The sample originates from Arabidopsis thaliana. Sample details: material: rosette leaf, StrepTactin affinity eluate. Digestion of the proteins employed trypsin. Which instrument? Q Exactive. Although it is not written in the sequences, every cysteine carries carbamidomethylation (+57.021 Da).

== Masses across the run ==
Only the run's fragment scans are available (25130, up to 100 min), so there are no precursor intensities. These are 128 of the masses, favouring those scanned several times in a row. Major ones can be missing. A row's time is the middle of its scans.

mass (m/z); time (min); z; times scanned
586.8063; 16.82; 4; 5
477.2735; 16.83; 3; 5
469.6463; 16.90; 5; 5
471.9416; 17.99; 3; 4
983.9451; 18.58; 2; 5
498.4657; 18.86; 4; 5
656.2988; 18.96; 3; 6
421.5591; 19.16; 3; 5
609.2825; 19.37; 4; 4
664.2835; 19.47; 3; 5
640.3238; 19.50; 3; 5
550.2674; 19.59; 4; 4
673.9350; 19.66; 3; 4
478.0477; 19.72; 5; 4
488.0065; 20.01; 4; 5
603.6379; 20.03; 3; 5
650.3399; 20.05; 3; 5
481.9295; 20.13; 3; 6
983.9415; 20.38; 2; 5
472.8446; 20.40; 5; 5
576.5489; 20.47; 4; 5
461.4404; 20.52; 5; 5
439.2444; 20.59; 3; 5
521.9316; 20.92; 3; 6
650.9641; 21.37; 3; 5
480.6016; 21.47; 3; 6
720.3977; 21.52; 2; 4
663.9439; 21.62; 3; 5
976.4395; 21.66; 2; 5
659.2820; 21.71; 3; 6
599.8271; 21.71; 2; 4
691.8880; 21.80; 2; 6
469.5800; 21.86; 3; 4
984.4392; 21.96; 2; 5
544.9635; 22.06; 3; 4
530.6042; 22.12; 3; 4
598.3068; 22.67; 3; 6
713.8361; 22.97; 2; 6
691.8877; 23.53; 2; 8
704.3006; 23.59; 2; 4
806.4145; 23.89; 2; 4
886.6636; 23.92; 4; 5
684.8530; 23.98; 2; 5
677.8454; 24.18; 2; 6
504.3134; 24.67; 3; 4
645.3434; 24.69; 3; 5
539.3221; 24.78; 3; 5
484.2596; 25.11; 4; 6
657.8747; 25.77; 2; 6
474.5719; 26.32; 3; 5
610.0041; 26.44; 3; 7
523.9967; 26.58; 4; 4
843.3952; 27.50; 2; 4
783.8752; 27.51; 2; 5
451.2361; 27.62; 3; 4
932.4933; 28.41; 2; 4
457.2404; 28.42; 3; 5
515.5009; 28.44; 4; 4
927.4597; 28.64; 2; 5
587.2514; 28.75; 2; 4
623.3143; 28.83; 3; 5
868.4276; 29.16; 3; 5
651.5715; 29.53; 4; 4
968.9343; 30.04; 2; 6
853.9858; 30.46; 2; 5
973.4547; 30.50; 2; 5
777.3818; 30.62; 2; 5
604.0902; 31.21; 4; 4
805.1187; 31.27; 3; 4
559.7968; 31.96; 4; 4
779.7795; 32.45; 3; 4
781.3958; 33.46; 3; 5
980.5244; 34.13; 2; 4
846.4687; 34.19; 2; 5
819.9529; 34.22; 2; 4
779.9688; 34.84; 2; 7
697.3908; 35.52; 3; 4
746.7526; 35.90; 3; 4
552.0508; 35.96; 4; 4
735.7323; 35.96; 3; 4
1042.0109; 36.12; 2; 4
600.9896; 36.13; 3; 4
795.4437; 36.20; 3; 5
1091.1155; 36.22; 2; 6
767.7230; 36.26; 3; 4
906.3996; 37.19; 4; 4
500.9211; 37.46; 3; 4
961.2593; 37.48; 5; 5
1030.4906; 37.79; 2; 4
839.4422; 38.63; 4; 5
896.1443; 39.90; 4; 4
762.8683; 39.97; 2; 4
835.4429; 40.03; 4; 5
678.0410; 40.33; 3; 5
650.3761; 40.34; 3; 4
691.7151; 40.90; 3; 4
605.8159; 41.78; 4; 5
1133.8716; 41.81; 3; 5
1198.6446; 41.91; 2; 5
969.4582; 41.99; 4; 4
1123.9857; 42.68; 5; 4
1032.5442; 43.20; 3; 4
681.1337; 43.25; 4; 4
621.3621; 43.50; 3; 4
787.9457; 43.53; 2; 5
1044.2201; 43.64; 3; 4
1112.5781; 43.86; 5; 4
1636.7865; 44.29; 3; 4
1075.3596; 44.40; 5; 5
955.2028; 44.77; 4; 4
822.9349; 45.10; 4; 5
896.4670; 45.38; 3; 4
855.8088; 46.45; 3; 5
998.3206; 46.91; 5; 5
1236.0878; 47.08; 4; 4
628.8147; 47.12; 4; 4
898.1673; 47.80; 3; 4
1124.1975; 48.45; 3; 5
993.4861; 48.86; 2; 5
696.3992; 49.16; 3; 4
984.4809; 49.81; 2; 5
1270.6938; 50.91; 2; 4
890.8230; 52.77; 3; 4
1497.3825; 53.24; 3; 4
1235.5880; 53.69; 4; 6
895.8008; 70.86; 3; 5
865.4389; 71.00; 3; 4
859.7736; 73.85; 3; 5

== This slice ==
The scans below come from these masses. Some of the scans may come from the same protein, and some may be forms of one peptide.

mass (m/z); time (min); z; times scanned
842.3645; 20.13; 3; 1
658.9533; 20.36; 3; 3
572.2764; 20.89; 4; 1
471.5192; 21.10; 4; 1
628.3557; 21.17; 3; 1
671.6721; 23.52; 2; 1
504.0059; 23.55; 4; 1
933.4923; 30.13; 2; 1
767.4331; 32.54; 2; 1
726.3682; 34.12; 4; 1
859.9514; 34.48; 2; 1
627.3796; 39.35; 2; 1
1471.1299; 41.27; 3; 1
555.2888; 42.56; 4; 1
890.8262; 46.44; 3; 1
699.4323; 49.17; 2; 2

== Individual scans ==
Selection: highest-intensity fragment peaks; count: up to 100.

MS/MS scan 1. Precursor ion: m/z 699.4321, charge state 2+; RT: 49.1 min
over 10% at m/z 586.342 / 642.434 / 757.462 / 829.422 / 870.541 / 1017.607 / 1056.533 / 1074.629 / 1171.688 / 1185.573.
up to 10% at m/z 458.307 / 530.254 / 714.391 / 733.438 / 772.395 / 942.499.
Peptide call: LLPGFLDAIIGIR, near certain, 99%
Protein: Trigger factor-like protein TIG, Chloroplastic (TIG, Q8S9L5)
Peak assignments: 586.342 (y11++); 1171.688 (y11+); 1074.629 (y10+); 757.462 (y7+); 870.541 (y8+); 642.434 (y6+); 1017.607 (y9+); 458.307 (y4+)

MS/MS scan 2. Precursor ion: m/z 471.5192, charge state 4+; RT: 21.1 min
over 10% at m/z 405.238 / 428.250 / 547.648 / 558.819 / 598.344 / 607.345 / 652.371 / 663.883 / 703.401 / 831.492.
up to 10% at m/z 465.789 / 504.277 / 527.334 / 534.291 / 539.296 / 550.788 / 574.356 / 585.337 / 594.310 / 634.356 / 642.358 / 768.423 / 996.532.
Peptide call: ELGEKIPGEVKEKVEAK, near certain, 99%
Protein: Heat shock 70 kDa protein 6, chloroplastic (HSP70-6, Q9STW6)
Peak assignments: 607.345 (y11++); 405.238 (y11+++); 558.819 (y10++); 547.648 (y15+++); 652.371 (b6-H2O+); 831.492 (y7+); 598.344 (y11-H2O++); 663.883 (y12++); 428.250 (y4-H2O+); 703.401 (y6+); 465.789 (y8++); 574.356 (y5+); 585.337 (y16+++)

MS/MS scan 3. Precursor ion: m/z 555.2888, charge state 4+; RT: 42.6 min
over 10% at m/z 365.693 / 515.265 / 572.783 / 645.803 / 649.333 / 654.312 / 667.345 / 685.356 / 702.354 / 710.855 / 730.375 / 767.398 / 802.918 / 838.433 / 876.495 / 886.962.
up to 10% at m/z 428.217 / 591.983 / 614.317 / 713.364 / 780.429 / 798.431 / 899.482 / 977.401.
Peptide call: IGSTSPAALLYDALDHFDRR, near certain, 99%
Protein: Protein VACUOLELESS1 (VCL1, Q93VQ0)
Peak assignments: 654.312 (y10++); 710.855 (y11++); 515.265 (y8++); 767.398 (y12++); 365.693 (y5++); 886.962 (b17++); 572.783 (y9++); 802.918 (y13++); 838.433 (y14++); 667.345 (b8-H2O+); 730.375 (y5+); 645.803 (y10-NH3++); 685.356 (b8+); 702.354 (y19+++); 780.429 (b9-H2O+); 798.431 (b9+); 614.317 (b7+); 428.217 (b5-H2O+)

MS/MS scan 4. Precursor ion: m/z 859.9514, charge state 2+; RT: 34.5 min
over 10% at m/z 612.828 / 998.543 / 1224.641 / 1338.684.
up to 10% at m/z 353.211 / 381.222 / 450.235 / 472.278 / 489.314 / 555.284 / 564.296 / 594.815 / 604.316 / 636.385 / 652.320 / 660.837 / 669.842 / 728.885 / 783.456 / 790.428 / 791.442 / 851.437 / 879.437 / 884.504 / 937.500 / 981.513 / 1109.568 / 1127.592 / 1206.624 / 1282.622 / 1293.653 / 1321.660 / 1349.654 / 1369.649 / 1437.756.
Peptide call: [Gln->pyro-Glu]-QAVVNPENTFFSVKR, near certain, 99%
Protein: Heat shock 70 kDa protein 6, chloroplastic (HSP70-6, Q9STW6) (or a close relative)
Peak assignments: 1224.641 (y10+); 1338.684 (y11+); 612.828 (y10++); 998.543 (y8+); 1321.660 (y11-NH3+); 1206.624 (y10-H2O+); 669.842 (y11++); 1127.592 (y9+); 884.504 (y7+); 783.456 (y6+); 660.837 (y11-H2O++); 1437.756 (y12+); 604.316 (y10-NH3++); 489.314 (y4+); 636.385 (y5+); 1109.568 (y9-H2O+); 564.296 (y9++); 851.437 (precursor-NH3++); 555.284 (y9-H2O++); 981.513 (y8-NH3+)

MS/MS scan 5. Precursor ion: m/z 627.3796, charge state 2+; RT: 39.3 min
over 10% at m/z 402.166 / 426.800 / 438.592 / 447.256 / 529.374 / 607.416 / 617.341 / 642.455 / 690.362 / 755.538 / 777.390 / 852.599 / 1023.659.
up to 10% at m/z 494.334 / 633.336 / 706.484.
Peptide call: TEGNPLLGLLVK, very likely, 90%
Protein: Binding protein (SMEK1, F4JC31)
Peak assignments: 852.599 (y8+); 1023.659 (y10+); 529.374 (y5+); 426.800 (y8++); 642.455 (y6+); 607.416 (int. PLLGLL); 755.538 (y7+); 402.166 (b4+); 494.334 (int. PLLGL)

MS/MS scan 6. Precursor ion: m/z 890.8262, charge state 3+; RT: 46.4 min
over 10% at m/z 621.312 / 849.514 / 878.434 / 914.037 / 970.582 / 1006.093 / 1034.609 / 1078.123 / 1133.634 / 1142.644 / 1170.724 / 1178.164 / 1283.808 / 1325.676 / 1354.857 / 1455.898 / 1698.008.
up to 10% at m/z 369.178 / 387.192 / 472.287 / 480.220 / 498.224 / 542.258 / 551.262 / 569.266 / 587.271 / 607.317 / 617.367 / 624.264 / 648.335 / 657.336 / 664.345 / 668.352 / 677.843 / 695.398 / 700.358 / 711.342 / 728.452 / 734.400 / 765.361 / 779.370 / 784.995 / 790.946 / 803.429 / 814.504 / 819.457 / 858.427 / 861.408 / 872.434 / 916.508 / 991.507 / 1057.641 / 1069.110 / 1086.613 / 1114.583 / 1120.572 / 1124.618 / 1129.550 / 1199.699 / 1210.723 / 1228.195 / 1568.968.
Peptide call: ESVAESGALEEITALLSRPSLATVVK, near certain, 99%
Protein: phosphoglucomutase (alpha-D-glucose-1,6-bisphosphate-dependent) (AT9943_LOCUS2029, A0A7G2DSK9)
Peak assignments: 1078.123 (y21++); 1178.164 (y23++); 1142.644 (y22++); 1034.609 (y20++); 1455.898 (y14+); 970.582 (y18++); 914.037 (y17++); 1698.008 (y16+); 1006.093 (y19++); 1133.634 (y22-H2O++); 849.514 (y16++); 1354.857 (y13+); 1283.808 (y12+); 1170.724 (y11+); 1568.968 (y15+); 1057.641 (y10+); 1069.110 (y21-H2O++); 369.178 (b4-H2O+); 728.452 (y14++); 784.995 (y15++); 814.504 (y8+); 387.192 (b4+); 498.224 (b5-H2O+)

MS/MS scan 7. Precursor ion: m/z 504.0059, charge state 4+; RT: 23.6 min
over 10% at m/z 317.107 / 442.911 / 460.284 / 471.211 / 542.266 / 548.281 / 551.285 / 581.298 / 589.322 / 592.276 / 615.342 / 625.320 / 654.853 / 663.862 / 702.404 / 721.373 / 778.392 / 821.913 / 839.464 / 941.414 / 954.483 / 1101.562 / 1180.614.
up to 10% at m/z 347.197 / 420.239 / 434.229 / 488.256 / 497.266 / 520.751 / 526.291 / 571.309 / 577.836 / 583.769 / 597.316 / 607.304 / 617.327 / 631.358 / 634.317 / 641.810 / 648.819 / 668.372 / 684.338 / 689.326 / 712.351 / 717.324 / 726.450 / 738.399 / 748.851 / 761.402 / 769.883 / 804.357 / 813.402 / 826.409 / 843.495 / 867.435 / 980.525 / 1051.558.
Peptide call: EAAVSNDPKFDHIELAEK, near certain, 99%
Protein: Heat shock 70 kDa protein 15 (HSP70-15, F4HQD4)
Peak assignments: 663.862 (y11++); 548.281 (y14+++); 821.913 (y14++); 1101.562 (y9+); 589.322 (y5+); 442.911 (y11+++); 702.404 (y6+); 551.285 (y9++); 954.483 (y8+); 460.284 (y4+); 654.853 (y11-H2O++); 839.464 (y7+); 778.392 (y13++); 581.298 (y15+++); 721.373 (y12++); 347.197 (y3+); 488.256 (int. DPKF); 813.402 (y14-NH3++); 420.239 (y7++); 571.309 (y5-H2O+); 769.883 (y13-NH3++); 738.399 (int. PKFDHI)

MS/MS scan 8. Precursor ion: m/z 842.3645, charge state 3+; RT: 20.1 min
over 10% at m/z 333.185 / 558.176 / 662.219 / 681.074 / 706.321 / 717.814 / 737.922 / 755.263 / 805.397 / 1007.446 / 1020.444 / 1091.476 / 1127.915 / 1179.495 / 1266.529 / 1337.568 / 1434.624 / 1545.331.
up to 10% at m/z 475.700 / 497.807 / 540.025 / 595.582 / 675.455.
Peptide call: MDTDKASAEAAPASGDSDVNMQDAK, very likely, 90%
Protein: Heat shock 70 kDa protein 15 (HSP70-15, F4HQD4)
Peak assignments: 1434.624 (y14+); 1266.529 (y12+); 717.814 (y14++); 1091.476 (b11+); 1337.568 (y13+); 1179.495 (y11+); 1020.444 (b10+); 706.321 (y6+); 1007.446 (y9+); 805.397 (y7+)

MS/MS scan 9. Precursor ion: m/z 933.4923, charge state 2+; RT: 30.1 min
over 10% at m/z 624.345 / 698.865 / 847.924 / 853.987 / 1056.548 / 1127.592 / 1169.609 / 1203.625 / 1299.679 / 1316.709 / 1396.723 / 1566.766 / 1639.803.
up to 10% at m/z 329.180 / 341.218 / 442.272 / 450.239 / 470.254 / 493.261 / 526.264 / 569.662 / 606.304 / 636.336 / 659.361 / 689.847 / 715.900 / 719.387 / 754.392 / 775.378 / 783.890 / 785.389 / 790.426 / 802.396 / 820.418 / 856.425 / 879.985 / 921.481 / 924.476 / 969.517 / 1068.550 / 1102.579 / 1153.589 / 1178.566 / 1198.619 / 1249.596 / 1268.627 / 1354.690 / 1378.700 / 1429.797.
Peptide call: IINEPTAASLAYGFDRK, near certain, 99%
Protein: Heat shock 70 kDa protein 6, chloroplastic (HSP70-6, Q9STW6)
Peak assignments: 1396.723 (y13+); 1639.803 (y15+); 1127.592 (y10+); 1056.548 (y9+); 698.865 (y13++); 1299.679 (y12+); 820.418 (y15++); 1378.700 (y13-H2O+); 1198.619 (y11+); 341.218 (b3+); 924.476 (precursor-H2O++); 785.389 (y6+); 856.425 (y7+); 969.517 (y8+); 754.392 (y14-H2O++); 470.254 (b4+); 689.847 (y13-H2O++)

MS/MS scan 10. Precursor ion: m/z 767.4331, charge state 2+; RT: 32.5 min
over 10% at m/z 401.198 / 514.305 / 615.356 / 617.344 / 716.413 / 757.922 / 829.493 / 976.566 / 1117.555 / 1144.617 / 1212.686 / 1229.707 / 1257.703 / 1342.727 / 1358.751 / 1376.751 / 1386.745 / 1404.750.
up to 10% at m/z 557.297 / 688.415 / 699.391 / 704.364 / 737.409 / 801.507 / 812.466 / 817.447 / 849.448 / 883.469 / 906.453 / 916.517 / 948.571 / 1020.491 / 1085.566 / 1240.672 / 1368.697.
Peptide call: unidentified

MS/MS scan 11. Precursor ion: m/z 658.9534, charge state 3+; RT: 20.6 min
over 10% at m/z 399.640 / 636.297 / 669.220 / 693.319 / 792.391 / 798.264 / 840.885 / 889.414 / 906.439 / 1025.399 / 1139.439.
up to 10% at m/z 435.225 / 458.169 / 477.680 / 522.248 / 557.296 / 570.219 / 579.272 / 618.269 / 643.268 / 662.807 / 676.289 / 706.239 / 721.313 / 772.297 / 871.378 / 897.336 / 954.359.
Peptide call: no reliable match

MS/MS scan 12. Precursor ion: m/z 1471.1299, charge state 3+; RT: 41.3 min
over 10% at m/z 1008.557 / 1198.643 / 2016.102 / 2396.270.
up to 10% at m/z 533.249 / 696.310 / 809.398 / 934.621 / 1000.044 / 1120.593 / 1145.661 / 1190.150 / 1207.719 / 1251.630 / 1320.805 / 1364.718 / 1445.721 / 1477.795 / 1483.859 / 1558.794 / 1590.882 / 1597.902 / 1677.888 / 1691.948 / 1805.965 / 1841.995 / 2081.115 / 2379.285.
Peptide call: [Acetyl]-ARFPIAICLM[Oxidation]LILVASSTIYEAQGVFLLRHYMNK[Acetyl]FPK, long shot, 35% / [Acetyl]-ARFPIAICLM[Oxidation]LILVASSTIYEAQGVFLLRHYMNKFPK[Acetyl], long shot, 25%
Protein: Transmembrane protein, putative (DUF1216) (At3g28780, F4J0E6), if the peptide is right
Peak assignments (first sequence): 2396.270 (y19+); 2016.102 (b18+); 1008.557 (b18++); 1198.643 (y19++); 1000.044 (b18-NH3++); 1477.795 (y25++); 1590.882 (y27++)

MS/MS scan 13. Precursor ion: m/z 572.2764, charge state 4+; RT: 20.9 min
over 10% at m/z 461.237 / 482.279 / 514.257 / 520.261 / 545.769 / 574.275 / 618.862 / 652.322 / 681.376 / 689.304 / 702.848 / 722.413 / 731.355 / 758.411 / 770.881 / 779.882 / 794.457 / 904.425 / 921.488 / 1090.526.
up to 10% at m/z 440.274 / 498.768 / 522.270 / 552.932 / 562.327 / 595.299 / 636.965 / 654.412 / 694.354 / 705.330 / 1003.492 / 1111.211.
Peptide call: DQVEAANPGTNVSVSKDHFDR, near certain, 99%
Protein: AT5g35440/MOK9_2 (NOT10, Q93ZI7)
Peak assignments: 779.882 (y14++); 770.881 (y14-H2O++); 1090.526 (y9+); 520.261 (y14+++); 731.355 (y13++); 904.425 (y7+); 652.322 (y11++); 574.275 (y4+); 702.848 (y12++); 545.769 (y9++); 689.304 (y5+); 1003.492 (y8+); 595.299 (y10++)

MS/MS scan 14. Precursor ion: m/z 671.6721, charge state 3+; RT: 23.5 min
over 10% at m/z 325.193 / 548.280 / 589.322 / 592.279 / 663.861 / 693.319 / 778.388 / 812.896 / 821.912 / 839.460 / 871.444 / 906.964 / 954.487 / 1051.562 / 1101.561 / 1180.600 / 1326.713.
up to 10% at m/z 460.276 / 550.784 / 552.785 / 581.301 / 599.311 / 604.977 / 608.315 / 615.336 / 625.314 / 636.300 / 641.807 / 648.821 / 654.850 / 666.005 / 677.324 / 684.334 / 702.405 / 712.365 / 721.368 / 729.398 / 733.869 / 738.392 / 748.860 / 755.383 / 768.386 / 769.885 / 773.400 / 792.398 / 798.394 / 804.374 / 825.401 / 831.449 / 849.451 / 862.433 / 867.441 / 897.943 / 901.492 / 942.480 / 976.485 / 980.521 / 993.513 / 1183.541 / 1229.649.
The same neutral mass as scan 7, in a different charge state and at about the same time. Recurring here: scan 7's y7+, y8+, y9+, y11++, y12++, y13++, y14++ and y15+++.
Peptide call: EAAVSNDPKFDHIELAEK, near certain, 99%
Protein: Heat shock 70 kDa protein 15 (HSP70-15, F4HQD4)
Peak assignments: 663.861 (y11++); 821.912 (y14++); 906.964 (y16++); 1101.561 (y9+); 871.444 (y15++); 1326.713 (y11+); 812.896 (y14-H2O++); 778.388 (y13++); 839.460 (y7+); 589.322 (y5+); 954.487 (y8+); 769.885 (y13-NH3++); 460.276 (y4+); 581.301 (y15+++); 654.850 (y11-H2O++); 702.405 (y6+); 1229.649 (y10+); 615.336 (y10++); 712.365 (y12-H2O++); 942.480 (y17++); 738.392 (int. PKFDHI); 825.401 (b15-NH3++); 897.943 (y16-H2O++); 604.977 (y16+++); 862.433 (y15-H2O++); 721.368 (y12++); 666.005 (precursor-NH3+++); 625.314 (int. PKFDH)

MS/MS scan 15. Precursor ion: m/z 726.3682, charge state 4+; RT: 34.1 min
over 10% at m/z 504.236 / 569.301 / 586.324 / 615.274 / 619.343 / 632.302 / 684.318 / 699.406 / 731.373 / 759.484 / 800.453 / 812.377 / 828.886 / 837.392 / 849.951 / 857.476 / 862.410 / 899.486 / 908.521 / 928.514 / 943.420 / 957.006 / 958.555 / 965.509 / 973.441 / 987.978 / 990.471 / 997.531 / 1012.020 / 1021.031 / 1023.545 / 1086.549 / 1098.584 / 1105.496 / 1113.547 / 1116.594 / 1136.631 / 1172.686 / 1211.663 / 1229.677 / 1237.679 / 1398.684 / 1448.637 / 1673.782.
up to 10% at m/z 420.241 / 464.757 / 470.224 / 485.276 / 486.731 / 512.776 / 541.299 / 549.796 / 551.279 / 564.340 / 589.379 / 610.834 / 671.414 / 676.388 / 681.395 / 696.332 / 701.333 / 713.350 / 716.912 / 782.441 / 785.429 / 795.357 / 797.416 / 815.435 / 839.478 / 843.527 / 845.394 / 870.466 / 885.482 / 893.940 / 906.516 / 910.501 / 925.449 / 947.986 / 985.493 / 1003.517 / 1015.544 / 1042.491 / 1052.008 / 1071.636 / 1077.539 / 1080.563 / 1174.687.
Peptide call: KQDITITGASTLPKDEVDQMVQEAER, near certain, 99%
Protein: Heat shock 70 kDa protein 6, chloroplastic (HSP70-6, Q9STW6)
Peak assignments: 632.302 (y5+); 731.373 (y6+); 1229.677 (b12+); 957.006 (b18++); 1021.031 (b19++); 862.410 (y7+); 837.392 (y14++); 699.406 (b6+); 1098.584 (b11-H2O+); 684.318 (int. PKDEVD); 928.514 (b9+); 1211.663 (b12-H2O+); 1673.782 (y14+); 849.951 (b16++); 615.274 (y5-NH3+); 1105.496 (y9+); 899.486 (b17++); 857.476 (b8+); 1116.594 (b11+); 1448.637 (y12+); 990.471 (y8+); 1012.020 (b19-H2O++); 586.324 (b5+); 973.441 (y8-NH3+); 987.978 (y17++); 800.453 (b7+); 828.886 (y14-NH3++); 1086.549 (b20++); 997.531 (b10-H2O+); 925.449 (y25+++); 1015.544 (b10+); 1077.539 (b20-H2O++); 1052.008 (y19++); 485.276 (b4+); 549.796 (b11-H2O++); 681.395 (b6-H2O+); 470.224 (int. PKDE); 947.986 (b18-H2O++); 785.429 (b15++); 893.940 (y15++); 782.441 (b7-H2O+); 464.757 (b9++); 486.731 (y8-H2O++); 910.501 (b9-H2O+); 671.414 (a6+)

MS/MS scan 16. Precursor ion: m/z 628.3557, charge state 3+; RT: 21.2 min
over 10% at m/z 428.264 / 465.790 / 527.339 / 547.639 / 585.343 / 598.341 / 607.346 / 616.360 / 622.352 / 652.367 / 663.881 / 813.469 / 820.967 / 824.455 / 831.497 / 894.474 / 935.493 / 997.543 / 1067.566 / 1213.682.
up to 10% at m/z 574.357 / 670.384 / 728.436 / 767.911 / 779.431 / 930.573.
Same neutral mass as scan 2, in a different charge state and at about the same time. The peaks in common include that scan's y5+, y7+, y8++, y11++, y12++ and y16+++.
Peptide call: ELGEKIPGEVKEKVEAK, very likely, 90%
Protein: Heat shock 70 kDa protein 6, chloroplastic (HSP70-6, Q9STW6)
Peak assignments: 622.352 (precursor-H2O+++); 1213.682 (y11+); 607.346 (y11++); 820.967 (y15++); 652.367 (b6-H2O+); 585.343 (y16+++); 831.497 (y7+); 824.455 (b8+); 598.341 (y11-H2O++); 663.881 (y12++); 465.790 (y8++); 935.493 (b9-H2O+); 670.384 (b6+); 930.573 (y8+); 574.357 (y5+)

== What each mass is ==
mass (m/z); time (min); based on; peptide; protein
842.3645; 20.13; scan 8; MDTDKASAEAAPASGDSDVNMQDAK; HSP70-15
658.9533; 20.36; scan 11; unlabelled; -
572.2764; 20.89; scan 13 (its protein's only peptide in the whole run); DQVEAANPGTNVSVSKDHFDR; NOT10 (rests on one peptide)
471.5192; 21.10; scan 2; ELGEKIPGEVKEKVEAK; HSP70-6
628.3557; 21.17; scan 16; ELGEKIPGEVKEKVEAK; HSP70-6
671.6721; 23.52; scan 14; EAAVSNDPKFDHIELAEK; HSP70-15
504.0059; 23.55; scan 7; EAAVSNDPKFDHIELAEK; HSP70-15
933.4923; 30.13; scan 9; IINEPTAASLAYGFDRK; HSP70-6
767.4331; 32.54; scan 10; unlabelled; -
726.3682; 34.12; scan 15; KQDITITGASTLPKDEVDQMVQEAER; HSP70-6
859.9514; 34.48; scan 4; [Gln->pyro-Glu]-QAVVNPENTFFSVKR; HSP70-6 (or a close relative)
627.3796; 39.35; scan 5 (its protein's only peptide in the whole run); TEGNPLLGLLVK; SMEK1 (rests on one peptide)
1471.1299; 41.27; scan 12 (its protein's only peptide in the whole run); [Acetyl]-ARFPIAICLM[Oxidation]LILVASSTIYEAQGVFLLRHYMNK[Acetyl]FPK (only a guess); Transmembrane protein, putative (DUF1216) (F4J0E6), if the peptide is right (rests on one peptide)
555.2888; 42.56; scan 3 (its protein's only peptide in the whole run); IGSTSPAALLYDALDHFDRR; VCL1 (rests on one peptide)
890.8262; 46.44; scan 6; ESVAESGALEEITALLSRPSLATVVK; phosphoglucomutase (alpha-D-glucose-1,6-bisphosphate-dependent) (A0A7G2DSK9)
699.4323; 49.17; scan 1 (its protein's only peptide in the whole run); LLPGFLDAIIGIR; TIG (rests on one peptide)

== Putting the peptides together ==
- Scans 2, 4, 9, 15 and 16: 4 peptides of Heat shock 70 kDa protein 6, chloroplastic (HSP70-6, Q9STW6). These scans cover residues 133-147, 244-260, 567-592 and 623-639 of its 718 residues. 1 of the peptides could also come from a close relative.
- Scans 7, 8 and 14: 2 peptides of Heat shock 70 kDa protein 15 (HSP70-15, F4HQD4). These scans cover residues 520-544 and 716-733 of its 831 residues.